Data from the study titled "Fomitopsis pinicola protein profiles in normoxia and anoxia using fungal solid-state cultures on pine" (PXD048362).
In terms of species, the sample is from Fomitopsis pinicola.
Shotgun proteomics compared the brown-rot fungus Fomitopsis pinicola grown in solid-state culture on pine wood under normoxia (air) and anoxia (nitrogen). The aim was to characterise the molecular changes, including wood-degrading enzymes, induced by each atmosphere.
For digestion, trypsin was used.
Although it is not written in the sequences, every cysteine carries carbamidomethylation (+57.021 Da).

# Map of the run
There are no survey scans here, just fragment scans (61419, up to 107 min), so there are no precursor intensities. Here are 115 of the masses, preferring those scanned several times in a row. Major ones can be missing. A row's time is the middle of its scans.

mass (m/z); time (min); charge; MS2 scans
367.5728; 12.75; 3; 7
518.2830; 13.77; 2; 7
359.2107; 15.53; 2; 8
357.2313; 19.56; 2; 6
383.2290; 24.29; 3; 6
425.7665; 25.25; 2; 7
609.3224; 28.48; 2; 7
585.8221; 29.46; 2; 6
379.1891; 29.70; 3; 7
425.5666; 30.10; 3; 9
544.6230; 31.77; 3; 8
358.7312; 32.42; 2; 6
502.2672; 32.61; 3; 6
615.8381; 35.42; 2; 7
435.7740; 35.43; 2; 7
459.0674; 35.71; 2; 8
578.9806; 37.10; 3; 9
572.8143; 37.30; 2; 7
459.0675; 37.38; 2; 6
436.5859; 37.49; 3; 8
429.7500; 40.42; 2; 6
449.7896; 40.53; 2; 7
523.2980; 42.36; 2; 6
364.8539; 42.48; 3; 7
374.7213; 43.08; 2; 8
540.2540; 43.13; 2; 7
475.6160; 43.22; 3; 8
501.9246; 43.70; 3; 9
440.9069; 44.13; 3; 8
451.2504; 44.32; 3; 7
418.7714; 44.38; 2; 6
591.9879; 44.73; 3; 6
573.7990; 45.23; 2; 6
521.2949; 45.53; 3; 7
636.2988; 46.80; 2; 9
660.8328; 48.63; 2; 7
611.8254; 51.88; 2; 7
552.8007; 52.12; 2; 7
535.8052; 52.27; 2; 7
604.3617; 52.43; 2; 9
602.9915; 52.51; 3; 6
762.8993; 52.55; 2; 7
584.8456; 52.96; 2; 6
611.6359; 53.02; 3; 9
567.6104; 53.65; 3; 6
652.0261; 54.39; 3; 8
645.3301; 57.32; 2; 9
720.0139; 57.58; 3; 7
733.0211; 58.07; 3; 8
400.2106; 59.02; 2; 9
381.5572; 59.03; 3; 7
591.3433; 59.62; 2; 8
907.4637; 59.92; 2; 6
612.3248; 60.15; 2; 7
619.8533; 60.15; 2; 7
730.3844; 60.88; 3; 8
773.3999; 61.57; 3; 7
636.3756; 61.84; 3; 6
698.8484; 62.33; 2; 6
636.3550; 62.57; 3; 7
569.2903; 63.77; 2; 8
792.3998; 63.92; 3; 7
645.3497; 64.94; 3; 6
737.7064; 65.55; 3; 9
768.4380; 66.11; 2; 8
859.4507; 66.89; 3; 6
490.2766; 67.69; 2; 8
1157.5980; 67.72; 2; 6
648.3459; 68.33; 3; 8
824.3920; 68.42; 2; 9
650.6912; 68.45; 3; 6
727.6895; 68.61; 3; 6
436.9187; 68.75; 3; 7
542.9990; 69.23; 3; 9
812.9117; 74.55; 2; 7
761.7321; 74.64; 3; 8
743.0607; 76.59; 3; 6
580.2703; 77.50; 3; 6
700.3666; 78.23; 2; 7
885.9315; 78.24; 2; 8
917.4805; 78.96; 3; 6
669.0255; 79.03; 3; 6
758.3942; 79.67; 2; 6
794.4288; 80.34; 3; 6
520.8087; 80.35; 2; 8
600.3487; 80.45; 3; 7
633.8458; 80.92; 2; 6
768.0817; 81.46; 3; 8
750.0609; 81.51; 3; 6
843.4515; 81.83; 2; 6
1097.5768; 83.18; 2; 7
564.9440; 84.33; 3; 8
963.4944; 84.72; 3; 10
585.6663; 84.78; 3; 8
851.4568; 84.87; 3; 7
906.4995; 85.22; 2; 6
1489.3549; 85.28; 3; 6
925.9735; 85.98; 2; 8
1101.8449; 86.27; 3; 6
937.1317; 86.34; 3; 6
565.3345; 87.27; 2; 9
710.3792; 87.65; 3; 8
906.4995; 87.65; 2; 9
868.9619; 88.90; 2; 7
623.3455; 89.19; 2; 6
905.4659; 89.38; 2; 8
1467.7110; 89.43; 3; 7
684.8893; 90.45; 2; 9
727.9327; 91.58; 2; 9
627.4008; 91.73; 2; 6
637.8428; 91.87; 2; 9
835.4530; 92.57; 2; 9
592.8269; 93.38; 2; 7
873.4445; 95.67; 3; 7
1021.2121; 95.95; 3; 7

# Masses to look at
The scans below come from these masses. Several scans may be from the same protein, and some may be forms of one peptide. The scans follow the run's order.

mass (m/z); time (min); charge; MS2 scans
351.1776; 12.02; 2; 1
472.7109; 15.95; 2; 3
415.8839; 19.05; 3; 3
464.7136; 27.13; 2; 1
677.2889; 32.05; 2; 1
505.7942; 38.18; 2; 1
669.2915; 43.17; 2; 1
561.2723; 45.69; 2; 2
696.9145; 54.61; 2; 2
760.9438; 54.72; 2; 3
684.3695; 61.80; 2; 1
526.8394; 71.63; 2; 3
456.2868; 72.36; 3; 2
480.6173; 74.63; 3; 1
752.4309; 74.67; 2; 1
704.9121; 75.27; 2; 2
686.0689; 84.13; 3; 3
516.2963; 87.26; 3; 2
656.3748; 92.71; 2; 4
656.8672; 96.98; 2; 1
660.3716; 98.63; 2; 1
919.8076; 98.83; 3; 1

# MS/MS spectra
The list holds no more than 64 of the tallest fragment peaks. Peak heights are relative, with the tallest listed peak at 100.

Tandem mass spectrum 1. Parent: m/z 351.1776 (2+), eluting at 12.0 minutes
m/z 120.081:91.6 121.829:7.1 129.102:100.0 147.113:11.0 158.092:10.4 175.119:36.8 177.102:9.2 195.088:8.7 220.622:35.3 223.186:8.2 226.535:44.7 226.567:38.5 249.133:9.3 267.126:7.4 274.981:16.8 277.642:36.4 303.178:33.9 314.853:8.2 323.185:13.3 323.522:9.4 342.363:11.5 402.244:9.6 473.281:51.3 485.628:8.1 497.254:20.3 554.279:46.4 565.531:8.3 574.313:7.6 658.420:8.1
ID: FGGHGAR
ID confidence: 99%
Source protein: Ribosomal protein S9 (FOMPIDRAFT_1022053, S8FRK2, Fomitopsis schrenkii)
Interpreted peaks: 175.119 -> y1, 303.178 -> y3, 220.622 -> y4++, 497.254 -> y5, 249.133 -> y5++, 554.279 -> y6, 277.642 -> y6++, 158.092 -> y1-NH3, 177.102 -> a2, 195.088 -> int(GH), 120.081 -> imm(F)

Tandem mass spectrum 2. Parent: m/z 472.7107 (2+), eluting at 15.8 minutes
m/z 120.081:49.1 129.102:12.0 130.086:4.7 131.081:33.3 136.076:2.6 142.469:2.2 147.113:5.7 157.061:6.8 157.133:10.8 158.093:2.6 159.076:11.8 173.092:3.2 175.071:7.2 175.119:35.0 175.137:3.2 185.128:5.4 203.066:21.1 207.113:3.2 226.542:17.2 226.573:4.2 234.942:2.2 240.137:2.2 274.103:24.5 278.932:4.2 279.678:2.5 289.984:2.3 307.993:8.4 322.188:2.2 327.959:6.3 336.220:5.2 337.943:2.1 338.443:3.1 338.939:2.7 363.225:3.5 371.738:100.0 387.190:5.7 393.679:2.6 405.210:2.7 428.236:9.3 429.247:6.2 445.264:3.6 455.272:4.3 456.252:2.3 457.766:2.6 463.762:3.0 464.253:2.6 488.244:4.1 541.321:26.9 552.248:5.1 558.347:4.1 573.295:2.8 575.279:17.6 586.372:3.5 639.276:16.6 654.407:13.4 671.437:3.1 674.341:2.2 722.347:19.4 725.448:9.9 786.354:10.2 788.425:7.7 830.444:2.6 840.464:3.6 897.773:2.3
ID: SAFSM[Oxidation]TER
ID confidence: 99%
Source protein: Acyl-CoA dehydrogenase NM domain-like protein (FOMPIDRAFT_1022729, S8FX83, Fomitopsis schrenkii)
Interpreted peaks: 175.119 -> y1, 405.210 -> y3, 552.248 -> y4, 639.276 -> y5, 786.354 -> y6, 393.679 -> y6++, 159.076 -> b2, 158.093 -> y1-NH3, 488.244 -> y4-CH4SO, 575.279 -> y5-CH4SO, 722.347 -> y6-CH4SO, 131.081 -> a2, 120.081 -> imm(F)

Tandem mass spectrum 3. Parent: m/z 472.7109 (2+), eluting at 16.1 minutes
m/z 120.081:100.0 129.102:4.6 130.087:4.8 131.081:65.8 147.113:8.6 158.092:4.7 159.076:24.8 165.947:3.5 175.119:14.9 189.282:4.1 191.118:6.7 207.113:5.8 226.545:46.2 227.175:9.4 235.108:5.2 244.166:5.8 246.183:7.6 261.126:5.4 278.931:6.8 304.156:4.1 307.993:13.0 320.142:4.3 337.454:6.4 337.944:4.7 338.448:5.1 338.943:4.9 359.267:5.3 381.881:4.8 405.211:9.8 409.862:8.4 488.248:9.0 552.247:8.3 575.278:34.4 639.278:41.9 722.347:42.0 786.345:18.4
Same precursor as scan 2 and at about the same time. Shared peaks include that scan's b2, y1, y3, y4, y5 and y6.
ID: SAFSM[Oxidation]TER
ID confidence: 99%
Source protein: Acyl-CoA dehydrogenase NM domain-like protein (FOMPIDRAFT_1022729, S8FX83, Fomitopsis schrenkii)
Interpreted peaks: 175.119 -> y1, 405.211 -> y3, 552.247 -> y4, 639.278 -> y5, 320.142 -> y5++, 786.345 -> y6, 159.076 -> b2, 158.092 -> y1-NH3, 488.248 -> y4-CH4SO, 575.278 -> y5-CH4SO, 722.347 -> y6-CH4SO, 131.081 -> a2, 207.113 -> int(FS-CO), 235.108 -> int(FS), 120.081 -> imm(F)

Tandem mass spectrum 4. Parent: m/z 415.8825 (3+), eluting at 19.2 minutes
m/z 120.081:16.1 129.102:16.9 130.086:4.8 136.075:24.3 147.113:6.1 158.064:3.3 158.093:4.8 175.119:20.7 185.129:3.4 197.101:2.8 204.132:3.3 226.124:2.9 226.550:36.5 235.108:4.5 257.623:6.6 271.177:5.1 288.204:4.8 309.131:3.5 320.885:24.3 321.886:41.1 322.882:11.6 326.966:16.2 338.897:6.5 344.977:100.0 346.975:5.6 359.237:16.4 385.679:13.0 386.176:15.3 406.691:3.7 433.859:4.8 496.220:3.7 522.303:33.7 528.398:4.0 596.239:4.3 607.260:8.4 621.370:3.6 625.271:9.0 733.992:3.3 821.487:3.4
ID: GGGHTSQVYALR
ID confidence: 75%
Also possible: GGGHTSQVYAIR [25%]
The I/L forms fit the peaks equally well.
Source protein: Ribosomal protein S9 (FOMPIDRAFT_1022053, S8FRK2, Fomitopsis schrenkii)
Interpreted peaks under the best match: 175.119 -> y1, 288.204 -> y2, 359.237 -> y3, 522.303 -> y4, 621.370 -> y5, 309.131 -> b4, 625.271 -> b7, 158.093 -> y1-NH3, 271.177 -> y2-NH3, 607.260 -> b7-H2O, 136.075 -> imm(Y)

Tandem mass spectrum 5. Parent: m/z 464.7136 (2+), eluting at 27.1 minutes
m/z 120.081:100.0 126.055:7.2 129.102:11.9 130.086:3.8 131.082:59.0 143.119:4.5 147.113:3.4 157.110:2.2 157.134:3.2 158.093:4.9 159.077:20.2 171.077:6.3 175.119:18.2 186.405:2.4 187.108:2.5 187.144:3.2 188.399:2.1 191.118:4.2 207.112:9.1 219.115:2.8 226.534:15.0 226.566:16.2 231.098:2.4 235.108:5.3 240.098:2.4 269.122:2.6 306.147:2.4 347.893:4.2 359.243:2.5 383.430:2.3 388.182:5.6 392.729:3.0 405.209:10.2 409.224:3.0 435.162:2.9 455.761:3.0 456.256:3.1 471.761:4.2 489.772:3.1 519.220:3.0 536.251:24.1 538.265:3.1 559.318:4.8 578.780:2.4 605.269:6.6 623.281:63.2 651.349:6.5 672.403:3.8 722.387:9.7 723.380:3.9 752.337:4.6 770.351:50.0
Against scan 2, the neutral mass is about 15.99 Da lighter. Recurring here: that scan's b2, y1 and y3. Moved by the same mass: scan 2's y4 to 536.251, y5 to 623.281, y6 to 770.351.
ID: SAFSMTER
ID confidence: 99%
Source protein: Acyl-CoA dehydrogenase NM domain-like protein (FOMPIDRAFT_1022729, S8FX83, Fomitopsis schrenkii)
Interpreted peaks: 175.119 -> y1, 405.209 -> y3, 536.251 -> y4, 623.281 -> y5, 770.351 -> y6, 159.077 -> b2, 306.147 -> b3, 157.110 -> y1-H2O, 158.093 -> y1-NH3, 388.182 -> y3-NH3, 519.220 -> y4-NH3, 605.269 -> y5-H2O, 752.337 -> y6-H2O, 131.082 -> a2, 191.118 -> int(AF-CO), 207.112 -> int(FS-CO), 219.115 -> int(AF), 231.098 -> int(TE), 235.108 -> int(FS), 120.081 -> imm(F)

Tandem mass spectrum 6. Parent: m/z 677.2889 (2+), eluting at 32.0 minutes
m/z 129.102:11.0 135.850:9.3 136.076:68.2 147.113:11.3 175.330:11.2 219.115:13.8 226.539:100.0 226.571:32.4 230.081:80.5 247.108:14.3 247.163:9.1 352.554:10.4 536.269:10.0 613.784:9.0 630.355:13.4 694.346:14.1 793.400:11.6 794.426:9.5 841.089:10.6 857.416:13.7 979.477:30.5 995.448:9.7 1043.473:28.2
ID: YM[Oxidation]DAYSAM[Oxidation]ELK
ID confidence: 99%
Source protein: Ribosomal protein S9 (FOMPIDRAFT_1022053, S8FRK2, Fomitopsis schrenkii)
Interpreted peaks: 147.113 -> y1, 536.269 -> y4, 694.346 -> y6, 857.416 -> y7, 1043.473 -> y9, 129.102 -> y1-H2O, 979.477 -> y9-CH4SO, 247.108 -> b2-CH4SO, 136.076 -> imm(Y)

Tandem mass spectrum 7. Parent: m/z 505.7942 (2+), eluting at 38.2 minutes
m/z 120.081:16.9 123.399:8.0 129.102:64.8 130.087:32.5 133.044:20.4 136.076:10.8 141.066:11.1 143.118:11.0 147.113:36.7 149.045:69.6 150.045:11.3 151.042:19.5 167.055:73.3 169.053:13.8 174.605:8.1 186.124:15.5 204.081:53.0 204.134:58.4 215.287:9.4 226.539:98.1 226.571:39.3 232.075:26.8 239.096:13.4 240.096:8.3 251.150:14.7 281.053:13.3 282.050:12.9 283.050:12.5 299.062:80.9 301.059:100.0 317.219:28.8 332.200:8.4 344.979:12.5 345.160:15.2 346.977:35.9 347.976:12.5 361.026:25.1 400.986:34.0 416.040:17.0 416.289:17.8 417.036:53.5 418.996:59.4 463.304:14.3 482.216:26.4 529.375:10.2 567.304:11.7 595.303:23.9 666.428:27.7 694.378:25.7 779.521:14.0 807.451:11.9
ID: CALHLVLGK
ID confidence: 99%
Source protein: Acyl-CoA dehydrogenase NM domain-like protein (FOMPIDRAFT_1022729, S8FX83, Fomitopsis schrenkii)
Interpreted peaks: 147.113 -> y1, 204.134 -> y2, 317.219 -> y3, 416.289 -> y4, 529.375 -> y5, 666.428 -> y6, 779.521 -> y7, 232.075 -> b2, 345.160 -> b3, 482.216 -> b4, 595.303 -> b5, 694.378 -> b6, 807.451 -> b7, 129.102 -> y1-H2O, 130.087 -> y1-NH3, 186.124 -> y2-H2O, 133.044 -> a1, 204.081 -> a2, 463.304 -> int(LHLV)

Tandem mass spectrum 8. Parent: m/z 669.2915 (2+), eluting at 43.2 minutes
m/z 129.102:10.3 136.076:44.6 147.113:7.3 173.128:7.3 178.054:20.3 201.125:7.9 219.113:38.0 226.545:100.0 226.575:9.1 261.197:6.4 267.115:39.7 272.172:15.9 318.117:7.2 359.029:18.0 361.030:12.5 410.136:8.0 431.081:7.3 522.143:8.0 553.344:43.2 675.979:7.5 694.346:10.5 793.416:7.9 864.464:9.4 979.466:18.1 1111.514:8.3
ID: YMDAYSAM[Oxidation]ELK
ID confidence: 90%
Source protein: Ribosomal protein S9 (FOMPIDRAFT_1022053, S8FRK2, Fomitopsis schrenkii)
Interpreted peaks: 147.113 -> y1, 694.346 -> y6, 410.136 -> b3, 129.102 -> y1-H2O, 267.115 -> a2, 136.076 -> imm(Y)

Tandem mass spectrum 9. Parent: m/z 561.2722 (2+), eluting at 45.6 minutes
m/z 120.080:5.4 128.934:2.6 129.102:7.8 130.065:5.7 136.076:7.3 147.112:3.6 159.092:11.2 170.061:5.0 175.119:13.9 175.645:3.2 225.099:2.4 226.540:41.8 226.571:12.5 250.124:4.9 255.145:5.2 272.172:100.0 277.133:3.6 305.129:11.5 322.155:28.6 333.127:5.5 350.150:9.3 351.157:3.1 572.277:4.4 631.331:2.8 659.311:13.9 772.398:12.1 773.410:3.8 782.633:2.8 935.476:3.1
ID: WYISGAGDPR
ID confidence: 99%
Source protein: Acyl-CoA dehydrogenase NM domain-like protein (FOMPIDRAFT_1022729, S8FX83, Fomitopsis schrenkii)
Interpreted peaks: 175.119 -> y1, 272.172 -> y2, 572.277 -> y6, 659.311 -> y7, 772.398 -> y8, 350.150 -> b2, 255.145 -> y2-NH3, 322.155 -> a2, 136.076 -> imm(Y), 159.092 -> imm(W)

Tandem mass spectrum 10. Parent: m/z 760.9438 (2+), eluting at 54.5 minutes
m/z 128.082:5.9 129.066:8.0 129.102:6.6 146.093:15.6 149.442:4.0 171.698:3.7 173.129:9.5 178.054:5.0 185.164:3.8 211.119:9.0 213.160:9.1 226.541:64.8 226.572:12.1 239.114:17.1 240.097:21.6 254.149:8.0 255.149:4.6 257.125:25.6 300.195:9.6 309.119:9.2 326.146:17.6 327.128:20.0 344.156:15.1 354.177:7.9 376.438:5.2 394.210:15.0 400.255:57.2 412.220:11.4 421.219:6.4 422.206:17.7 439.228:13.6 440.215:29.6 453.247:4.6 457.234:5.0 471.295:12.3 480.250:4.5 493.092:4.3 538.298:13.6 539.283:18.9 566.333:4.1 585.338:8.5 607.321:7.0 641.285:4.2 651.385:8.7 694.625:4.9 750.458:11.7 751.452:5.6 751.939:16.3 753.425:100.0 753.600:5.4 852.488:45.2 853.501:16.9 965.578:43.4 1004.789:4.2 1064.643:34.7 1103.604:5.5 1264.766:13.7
ID: QQSIVIVPANAPGVK
ID confidence: 99%
Source protein: Acyl-CoA dehydrogenase NM domain-like protein (FOMPIDRAFT_1022729, S8FX83, Fomitopsis schrenkii)
Interpreted peaks: 400.255 -> y4, 471.295 -> y5, 585.338 -> y6, 753.425 -> y8, 852.488 -> y9, 965.578 -> y10, 1064.643 -> y11, 1264.766 -> y13, 257.125 -> b2, 344.156 -> b3, 457.234 -> b4, 129.102 -> y1-H2O, 239.114 -> b2-H2O, 240.097 -> b2-NH3, 326.146 -> b3-H2O, 327.128 -> b3-NH3, 439.228 -> b4-H2O, 440.215 -> b4-NH3, 538.298 -> b5-H2O, 539.283 -> b5-NH3, 651.385 -> b6-H2O, 750.458 -> b7-H2O, 1103.604 -> b11-H2O, 751.939 -> precursor-H2O++, 185.164 -> int(IV-CO), 213.160 -> int(IV), 254.149 -> int(PGV), 354.177 -> int(PANA)

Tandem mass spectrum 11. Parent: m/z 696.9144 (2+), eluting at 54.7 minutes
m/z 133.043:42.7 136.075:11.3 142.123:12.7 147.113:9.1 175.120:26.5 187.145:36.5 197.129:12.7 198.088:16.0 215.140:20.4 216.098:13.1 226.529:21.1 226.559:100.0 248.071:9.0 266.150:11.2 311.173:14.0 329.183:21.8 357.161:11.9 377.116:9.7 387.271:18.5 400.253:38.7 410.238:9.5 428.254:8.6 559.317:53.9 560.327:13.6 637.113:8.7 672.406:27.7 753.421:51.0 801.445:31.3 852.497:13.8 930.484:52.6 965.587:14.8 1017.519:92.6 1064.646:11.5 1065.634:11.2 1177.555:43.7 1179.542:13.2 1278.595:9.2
Relative to scan 10, the neutral mass is about 128.06 Da lighter. Recurring here: that scan's y4, y8, y9, y10 and y11. Shifted by that mass: scan 10's b3 to 216.098 (b2 here), b4 to 329.183 (b3 here).
ID: QSIVIVPANAPGVK
ID confidence: 99%
Source protein: Acyl-CoA dehydrogenase NM domain-like protein (FOMPIDRAFT_1022729, S8FX83, Fomitopsis schrenkii)
Interpreted peaks: 147.113 -> y1, 400.253 -> y4, 753.421 -> y8, 852.497 -> y9, 965.587 -> y10, 1064.646 -> y11, 216.098 -> b2, 329.183 -> b3, 428.254 -> b4, 198.088 -> b2-H2O, 311.173 -> b3-H2O, 410.238 -> b4-H2O

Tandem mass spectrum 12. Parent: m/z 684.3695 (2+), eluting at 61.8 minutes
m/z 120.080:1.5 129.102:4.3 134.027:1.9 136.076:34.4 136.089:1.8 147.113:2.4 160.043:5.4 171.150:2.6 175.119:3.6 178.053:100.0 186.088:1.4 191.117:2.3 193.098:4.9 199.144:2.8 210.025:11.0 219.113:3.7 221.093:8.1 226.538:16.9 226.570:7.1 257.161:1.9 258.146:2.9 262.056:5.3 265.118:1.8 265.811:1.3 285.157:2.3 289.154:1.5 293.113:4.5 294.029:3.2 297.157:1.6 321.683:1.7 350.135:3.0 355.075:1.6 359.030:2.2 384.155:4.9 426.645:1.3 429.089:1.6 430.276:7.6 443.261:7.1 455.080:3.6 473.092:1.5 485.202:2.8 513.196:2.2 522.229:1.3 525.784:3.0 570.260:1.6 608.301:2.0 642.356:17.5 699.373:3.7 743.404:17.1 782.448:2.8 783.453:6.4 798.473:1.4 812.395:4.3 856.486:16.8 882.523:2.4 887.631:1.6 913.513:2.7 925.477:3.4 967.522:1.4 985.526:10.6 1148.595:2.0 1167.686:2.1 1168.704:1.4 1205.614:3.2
ID: AFVHDEILPAQK
ID confidence: 90%
Source protein: Acyl-CoA dehydrogenase NM domain-like protein (FOMPIDRAFT_1022729, S8FX83, Fomitopsis schrenkii)
Interpreted peaks: 147.113 -> y1, 443.261 -> y4, 798.473 -> y7, 525.784 -> y9++, 219.113 -> b2, 570.260 -> b5, 812.395 -> b7, 925.477 -> b8, 129.102 -> y1-H2O, 257.161 -> y2-H2O, 258.146 -> y2-NH3, 191.117 -> a2, 120.080 -> imm(F)

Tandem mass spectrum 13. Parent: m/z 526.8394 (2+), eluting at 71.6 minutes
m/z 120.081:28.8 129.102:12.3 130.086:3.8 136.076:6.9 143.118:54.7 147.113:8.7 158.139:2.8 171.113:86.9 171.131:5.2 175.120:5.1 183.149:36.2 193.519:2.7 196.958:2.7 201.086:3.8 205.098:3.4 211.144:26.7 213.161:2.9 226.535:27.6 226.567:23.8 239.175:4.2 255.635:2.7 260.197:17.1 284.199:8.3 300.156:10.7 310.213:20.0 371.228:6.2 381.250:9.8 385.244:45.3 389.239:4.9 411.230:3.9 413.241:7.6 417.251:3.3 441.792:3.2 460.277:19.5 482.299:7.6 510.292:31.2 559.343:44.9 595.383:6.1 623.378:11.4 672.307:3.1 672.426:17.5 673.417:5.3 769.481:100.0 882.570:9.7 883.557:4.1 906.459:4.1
ID: AVIPIVAELK
ID confidence: 99%
Source protein: Acyl-CoA dehydrogenase NM domain-like protein (FOMPIDRAFT_1022729, S8FX83, Fomitopsis schrenkii)
Interpreted peaks: 147.113 -> y1, 260.197 -> y2, 389.239 -> y3, 460.277 -> y4, 559.343 -> y5, 672.426 -> y6, 769.481 -> y7, 385.244 -> y7++, 882.570 -> y8, 441.792 -> y8++, 171.113 -> b2, 284.199 -> b3, 381.250 -> b4, 129.102 -> y1-H2O, 130.086 -> y1-NH3, 371.228 -> y3-H2O, 143.118 -> a2, 183.149 -> int(IP-CO), 201.086 -> int(AE), 211.144 -> int(IP), 213.161 -> int(VI), 300.156 -> int(VAE), 310.213 -> int(VIP), 413.241 -> int(IVAE), 510.292 -> int(PIVAE), 623.378 -> int(PIVAEL)

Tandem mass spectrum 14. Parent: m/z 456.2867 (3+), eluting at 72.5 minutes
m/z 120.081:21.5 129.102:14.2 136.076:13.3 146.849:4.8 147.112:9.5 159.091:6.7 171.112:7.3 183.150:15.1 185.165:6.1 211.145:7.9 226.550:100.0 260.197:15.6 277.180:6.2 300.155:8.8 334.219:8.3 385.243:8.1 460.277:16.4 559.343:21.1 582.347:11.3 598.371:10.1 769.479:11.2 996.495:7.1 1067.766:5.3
Compared with scan 13, the neutral mass is about 314.17 Da heavier. Recurring here: scan 13's y1, y2, y4, y5, y7 and y7++. Shifted by that mass: that scan's b3 to 598.371 (b5 here).
ID: WKAVIPIVAELK
ID confidence: 90%
Source protein: Acyl-CoA dehydrogenase NM domain-like protein (FOMPIDRAFT_1022729, S8FX83, Fomitopsis schrenkii)
Interpreted peaks: 147.112 -> y1, 260.197 -> y2, 460.277 -> y4, 559.343 -> y5, 769.479 -> y7, 385.243 -> y7++, 598.371 -> b5, 129.102 -> y1-H2O, 300.155 -> int(VAE), 159.091 -> imm(W)

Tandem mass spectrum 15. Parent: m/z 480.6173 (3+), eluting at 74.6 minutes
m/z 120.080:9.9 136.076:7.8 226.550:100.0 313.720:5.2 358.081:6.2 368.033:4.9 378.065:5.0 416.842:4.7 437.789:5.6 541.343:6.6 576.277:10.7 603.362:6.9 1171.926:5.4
ID: KWLLPLLNGETR
ID confidence: 60%
Source protein: Acyl-CoA dehydrogenase NM domain-like protein (FOMPIDRAFT_1022729, S8FX83, Fomitopsis schrenkii), if the peptide is right
Interpreted peaks: 576.277 -> y5, 541.343 -> b4

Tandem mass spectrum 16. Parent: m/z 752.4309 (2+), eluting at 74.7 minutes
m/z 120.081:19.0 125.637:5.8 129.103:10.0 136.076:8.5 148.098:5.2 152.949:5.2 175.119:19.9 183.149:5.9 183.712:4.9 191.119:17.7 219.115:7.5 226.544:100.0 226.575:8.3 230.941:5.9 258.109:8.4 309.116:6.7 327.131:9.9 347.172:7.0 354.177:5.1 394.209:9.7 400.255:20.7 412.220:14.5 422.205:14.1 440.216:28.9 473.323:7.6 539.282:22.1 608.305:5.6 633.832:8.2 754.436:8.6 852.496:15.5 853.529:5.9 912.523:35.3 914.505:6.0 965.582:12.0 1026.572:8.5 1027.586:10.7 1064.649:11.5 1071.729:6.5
Compared with scan 10, this peptide measures about 17.03 Da lighter. Shared peaks include that scan's y4, y9, y10 and y11. Shifted by that mass: scan 10's b3 to 327.131, b4 to 440.216.
ID: [Gln->pyro-Glu]-QQSIVIVPANAPGVK
ID confidence: 90%
Source protein: Acyl-CoA dehydrogenase NM domain-like protein (FOMPIDRAFT_1022729, S8FX83, Fomitopsis schrenkii)
Interpreted peaks: 400.255 -> y4, 852.496 -> y9, 965.582 -> y10, 1064.649 -> y11, 327.131 -> b3, 440.216 -> b4, 539.282 -> b5, 129.103 -> y1-H2O, 309.116 -> b3-H2O, 422.205 -> b4-H2O, 412.220 -> a4, 354.177 -> int(PANA)

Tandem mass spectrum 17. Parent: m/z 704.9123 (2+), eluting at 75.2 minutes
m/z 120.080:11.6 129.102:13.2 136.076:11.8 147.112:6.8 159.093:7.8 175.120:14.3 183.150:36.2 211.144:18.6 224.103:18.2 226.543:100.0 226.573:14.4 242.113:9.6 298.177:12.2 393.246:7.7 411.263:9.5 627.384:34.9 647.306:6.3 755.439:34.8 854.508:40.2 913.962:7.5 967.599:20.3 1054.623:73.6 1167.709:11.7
ID: GSPISLVQPEILR
ID confidence: 99%
Source protein: Ribosomal protein S9 (FOMPIDRAFT_1022053, S8FRK2, Fomitopsis schrenkii)
Interpreted peaks: 175.120 -> y1, 627.384 -> y5, 755.439 -> y6, 854.508 -> y7, 967.599 -> y8, 1054.623 -> y9, 1167.709 -> y10, 242.113 -> b3, 224.103 -> b3-H2O, 183.150 -> int(PI-CO), 211.144 -> int(PI), 298.177 -> int(SPI), 411.263 -> int(PISL)

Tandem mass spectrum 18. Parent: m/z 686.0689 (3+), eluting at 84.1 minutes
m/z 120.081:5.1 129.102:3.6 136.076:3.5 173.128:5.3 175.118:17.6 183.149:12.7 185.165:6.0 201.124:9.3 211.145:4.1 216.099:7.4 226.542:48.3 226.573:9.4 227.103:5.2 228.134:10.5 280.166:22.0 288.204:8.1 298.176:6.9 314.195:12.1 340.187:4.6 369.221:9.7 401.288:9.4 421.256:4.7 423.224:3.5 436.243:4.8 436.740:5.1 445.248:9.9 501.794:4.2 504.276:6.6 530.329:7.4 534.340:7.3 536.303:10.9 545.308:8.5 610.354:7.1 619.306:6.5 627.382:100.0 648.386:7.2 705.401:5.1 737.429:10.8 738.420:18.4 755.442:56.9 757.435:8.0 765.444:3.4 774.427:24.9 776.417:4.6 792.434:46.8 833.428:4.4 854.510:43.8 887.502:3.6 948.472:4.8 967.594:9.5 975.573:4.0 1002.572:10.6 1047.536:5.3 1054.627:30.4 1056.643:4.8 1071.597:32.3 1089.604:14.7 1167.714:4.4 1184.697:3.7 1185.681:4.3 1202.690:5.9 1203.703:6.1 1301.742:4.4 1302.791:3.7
Compared with scan 17, the neutral mass is about 647.37 Da heavier. Recurring here: that scan's y1, y5, y6, y7, y8, y9 and y10.
ID: GLIHLNGSPISLVQPEILR
ID confidence: 99%
Source protein: Ribosomal protein S9 (FOMPIDRAFT_1022053, S8FRK2, Fomitopsis schrenkii)
Interpreted peaks: 175.118 -> y1, 288.204 -> y2, 401.288 -> y3, 530.329 -> y4, 627.382 -> y5, 314.195 -> y5++, 755.442 -> y6, 854.510 -> y7, 967.594 -> y8, 1054.627 -> y9, 1167.714 -> y10, 421.256 -> b4, 534.340 -> b5, 648.386 -> b6, 705.401 -> b7, 792.434 -> b8, 445.248 -> b9++, 1002.572 -> b10, 501.794 -> b10++, 1089.604 -> b11, 545.308 -> b11++, 1202.690 -> b12, 610.354 -> y5-NH3, 737.429 -> y6-H2O, 738.420 -> y6-NH3, 369.221 -> y6-H2O++, 774.427 -> b8-H2O, 436.243 -> b9-H2O++, 1071.597 -> b11-H2O, 536.303 -> b11-H2O++, 173.128 -> int(IS-CO), 183.149 -> int(PI-CO), 201.124 -> int(IS), 211.145 -> int(PI), 227.103 -> int(PE), 228.134 -> int(LN), 280.166 -> int(SPI-H2O), 298.176 -> int(SPI), 340.187 -> int(PEI), 436.740 -> b9-H2O++ isotope, 1203.703 -> b12 isotope

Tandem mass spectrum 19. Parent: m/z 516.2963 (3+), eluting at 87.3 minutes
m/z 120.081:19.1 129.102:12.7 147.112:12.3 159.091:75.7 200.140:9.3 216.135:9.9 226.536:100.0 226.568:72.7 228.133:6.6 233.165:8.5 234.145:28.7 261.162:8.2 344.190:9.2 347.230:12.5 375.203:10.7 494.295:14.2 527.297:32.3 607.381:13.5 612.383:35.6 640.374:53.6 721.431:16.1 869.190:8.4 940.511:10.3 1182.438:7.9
ID: ARELGLWNLFLSK
ID confidence: 99%
Source protein: Acyl-CoA dehydrogenase NM domain-like protein (FOMPIDRAFT_1022729, S8FX83, Fomitopsis schrenkii)
Interpreted peaks: 147.112 -> y1, 234.145 -> y2, 347.230 -> y3, 494.295 -> y4, 607.381 -> y5, 721.431 -> y6, 527.297 -> b5, 640.374 -> b6, 940.511 -> b8, 129.102 -> y1-H2O, 216.135 -> y2-H2O, 612.383 -> a6, 200.140 -> int(NL-CO), 228.133 -> int(NL), 233.165 -> int(LF-CO), 261.162 -> int(LF), 375.203 -> int(NLF), 120.081 -> imm(F), 159.091 -> imm(W)

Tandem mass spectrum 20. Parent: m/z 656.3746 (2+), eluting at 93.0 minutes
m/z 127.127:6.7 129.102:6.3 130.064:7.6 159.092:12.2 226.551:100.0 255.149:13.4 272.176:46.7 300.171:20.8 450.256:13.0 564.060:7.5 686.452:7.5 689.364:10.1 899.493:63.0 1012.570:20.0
ID: WLLPLLNGETR
ID confidence: 90%
Source protein: Acyl-CoA dehydrogenase NM domain-like protein (FOMPIDRAFT_1022729, S8FX83, Fomitopsis schrenkii)
Interpreted peaks: 689.364 -> y6, 899.493 -> y8, 450.256 -> y8++, 1012.570 -> y9, 300.171 -> b2, 272.176 -> a2, 159.092 -> imm(W)

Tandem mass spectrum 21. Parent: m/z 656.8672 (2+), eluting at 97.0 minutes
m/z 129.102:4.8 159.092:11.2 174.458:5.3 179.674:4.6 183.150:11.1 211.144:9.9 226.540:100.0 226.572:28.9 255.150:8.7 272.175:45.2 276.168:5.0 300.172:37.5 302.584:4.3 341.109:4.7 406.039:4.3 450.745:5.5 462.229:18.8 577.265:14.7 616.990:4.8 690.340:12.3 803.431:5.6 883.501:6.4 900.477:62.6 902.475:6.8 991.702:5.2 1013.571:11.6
Against scan 20, the neutral mass is about 0.99 Da heavier. The peaks in common include that scan's b2. Moved by the same mass, divided by the ion's charge: that scan's y6 to 690.340, y8 to 900.477, y8++ to 450.745, y9 to 1013.571.
ID: WLLPLLN[Deamidated]GETR
ID confidence: 99%
Source protein: Acyl-CoA dehydrogenase NM domain-like protein (FOMPIDRAFT_1022729, S8FX83, Fomitopsis schrenkii)
Interpreted peaks: 276.168 -> y2, 462.229 -> y4, 577.265 -> y5, 690.340 -> y6, 803.431 -> y7, 900.477 -> y8, 450.745 -> y8++, 1013.571 -> y9, 300.172 -> b2, 272.175 -> a2, 183.150 -> int(LP-CO), 211.144 -> int(LP), 159.092 -> imm(W)

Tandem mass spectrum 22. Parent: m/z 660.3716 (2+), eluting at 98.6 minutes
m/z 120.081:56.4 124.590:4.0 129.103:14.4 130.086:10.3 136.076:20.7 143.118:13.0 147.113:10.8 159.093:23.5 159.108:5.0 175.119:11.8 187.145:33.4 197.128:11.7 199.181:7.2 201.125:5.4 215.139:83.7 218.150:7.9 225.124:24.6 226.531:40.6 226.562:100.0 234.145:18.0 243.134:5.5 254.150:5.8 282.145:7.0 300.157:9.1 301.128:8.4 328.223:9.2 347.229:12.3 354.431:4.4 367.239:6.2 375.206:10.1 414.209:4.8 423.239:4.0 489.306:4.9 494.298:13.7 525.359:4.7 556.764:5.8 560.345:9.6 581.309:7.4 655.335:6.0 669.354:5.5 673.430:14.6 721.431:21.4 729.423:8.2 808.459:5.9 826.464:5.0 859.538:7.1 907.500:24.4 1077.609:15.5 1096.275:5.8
Against scan 19, this peptide measures about 227.14 Da lighter. The peaks in common include that scan's y1, y2, y3, y4 and y6. Moved by the same mass: scan 19's b5 to 300.157 (b3 here).
ID: ELGLWNLFLSK
ID confidence: 99%
Source protein: Acyl-CoA dehydrogenase NM domain-like protein (FOMPIDRAFT_1022729, S8FX83, Fomitopsis schrenkii)
Interpreted peaks: 147.113 -> y1, 234.145 -> y2, 347.229 -> y3, 494.298 -> y4, 721.431 -> y6, 907.500 -> y7, 1077.609 -> y9, 243.134 -> b2, 300.157 -> b3, 129.103 -> y1-H2O, 130.086 -> y1-NH3, 225.124 -> b2-H2O, 282.145 -> b3-H2O, 581.309 -> b5-H2O, 215.139 -> a2, 201.125 -> int(LS), 301.128 -> int(WN), 375.206 -> int(NLF), 120.081 -> imm(F), 159.093 -> imm(W)

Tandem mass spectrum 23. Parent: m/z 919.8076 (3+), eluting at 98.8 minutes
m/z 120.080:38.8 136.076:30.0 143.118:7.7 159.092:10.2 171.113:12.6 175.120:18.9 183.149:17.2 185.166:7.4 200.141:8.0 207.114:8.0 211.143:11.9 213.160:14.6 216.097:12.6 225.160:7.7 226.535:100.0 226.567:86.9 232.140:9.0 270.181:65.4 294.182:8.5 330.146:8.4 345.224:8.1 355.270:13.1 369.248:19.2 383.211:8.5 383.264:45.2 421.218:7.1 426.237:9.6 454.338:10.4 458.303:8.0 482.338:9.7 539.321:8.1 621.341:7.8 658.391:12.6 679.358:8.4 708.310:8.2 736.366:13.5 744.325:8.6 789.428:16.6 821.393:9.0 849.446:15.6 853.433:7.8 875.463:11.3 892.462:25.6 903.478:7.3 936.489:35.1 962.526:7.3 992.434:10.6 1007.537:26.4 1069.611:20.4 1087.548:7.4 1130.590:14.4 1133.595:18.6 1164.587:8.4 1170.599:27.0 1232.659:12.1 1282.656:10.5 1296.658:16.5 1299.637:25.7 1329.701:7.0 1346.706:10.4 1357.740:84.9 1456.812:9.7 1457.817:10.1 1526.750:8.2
ID: ARYPEFGVPLTNLEYAFMAEILGR
ID confidence: 99%
Source protein: Acyl-CoA dehydrogenase NM domain-like protein (FOMPIDRAFT_1022729, S8FX83, Fomitopsis schrenkii)
Interpreted peaks: 175.120 -> y1, 232.140 -> y2, 345.224 -> y3, 458.303 -> y4, 294.182 -> y5++, 658.391 -> y6, 789.428 -> y7, 936.489 -> y8, 1007.537 -> y9, 1170.599 -> y10, 1299.637 -> y11, 1526.750 -> y13, 821.393 -> b7, 1130.590 -> b10, 426.237 -> int(PLTN), 539.321 -> int(PLTNL), 120.080 -> imm(F), 136.076 -> imm(Y)

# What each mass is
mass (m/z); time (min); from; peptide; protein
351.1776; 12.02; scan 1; FGGHGAR; Ribosomal protein S9 (S8FRK2)
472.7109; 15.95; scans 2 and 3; SAFSM[Oxidation]TER; Acyl-CoA dehydrogenase NM domain-like protein (S8FX83)
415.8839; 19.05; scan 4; GGGHTSQVYALR (I or L uncertain); Ribosomal protein S9 (S8FRK2)
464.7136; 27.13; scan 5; SAFSMTER; Acyl-CoA dehydrogenase NM domain-like protein (S8FX83)
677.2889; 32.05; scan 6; YM[Oxidation]DAYSAM[Oxidation]ELK; Ribosomal protein S9 (S8FRK2)
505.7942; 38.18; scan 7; CALHLVLGK; Acyl-CoA dehydrogenase NM domain-like protein (S8FX83)
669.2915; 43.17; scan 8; YMDAYSAM[Oxidation]ELK; Ribosomal protein S9 (S8FRK2)
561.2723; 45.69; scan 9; WYISGAGDPR; Acyl-CoA dehydrogenase NM domain-like protein (S8FX83)
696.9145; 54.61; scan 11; QSIVIVPANAPGVK; Acyl-CoA dehydrogenase NM domain-like protein (S8FX83)
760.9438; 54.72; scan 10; QQSIVIVPANAPGVK; Acyl-CoA dehydrogenase NM domain-like protein (S8FX83)
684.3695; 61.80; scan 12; AFVHDEILPAQK; Acyl-CoA dehydrogenase NM domain-like protein (S8FX83)
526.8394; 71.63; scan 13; AVIPIVAELK; Acyl-CoA dehydrogenase NM domain-like protein (S8FX83)
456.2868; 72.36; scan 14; WKAVIPIVAELK; Acyl-CoA dehydrogenase NM domain-like protein (S8FX83)
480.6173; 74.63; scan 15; KWLLPLLNGETR (uncertain); Acyl-CoA dehydrogenase NM domain-like protein (S8FX83), if the peptide is right
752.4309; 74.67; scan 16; [Gln->pyro-Glu]-QQSIVIVPANAPGVK; Acyl-CoA dehydrogenase NM domain-like protein (S8FX83)
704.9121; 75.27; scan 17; GSPISLVQPEILR; Ribosomal protein S9 (S8FRK2)
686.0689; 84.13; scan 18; GLIHLNGSPISLVQPEILR; Ribosomal protein S9 (S8FRK2)
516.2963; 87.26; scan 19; ARELGLWNLFLSK; Acyl-CoA dehydrogenase NM domain-like protein (S8FX83)
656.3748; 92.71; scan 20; WLLPLLNGETR; Acyl-CoA dehydrogenase NM domain-like protein (S8FX83)
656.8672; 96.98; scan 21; WLLPLLN[Deamidated]GETR; Acyl-CoA dehydrogenase NM domain-like protein (S8FX83)
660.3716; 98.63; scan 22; ELGLWNLFLSK; Acyl-CoA dehydrogenase NM domain-like protein (S8FX83)
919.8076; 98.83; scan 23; ARYPEFGVPLTNLEYAFMAEILGR; Acyl-CoA dehydrogenase NM domain-like protein (S8FX83)

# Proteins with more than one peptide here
- Scans 1, 4, 6, 8, 17 and 18: 5 peptides of Ribosomal protein S9 (FOMPIDRAFT_1022053, S8FRK2, Fomitopsis schrenkii). These scans cover residues 28-46, 72-83, 97-107 and 130-136 of its 144 residues.
- Scans 2, 3, 5, 7, 9, 10, 11, 12, 13, 14, 16, 19, 20, 21, 22 and 23: 12 peptides of Acyl-CoA dehydrogenase NM domain-like protein (FOMPIDRAFT_1022729, S8FX83, Fomitopsis schrenkii). These scans cover residues 35-46, 60-71, 74-110, 144-162, 190-208 and 219-233 of its 453 residues. Scan 15 may belong here too.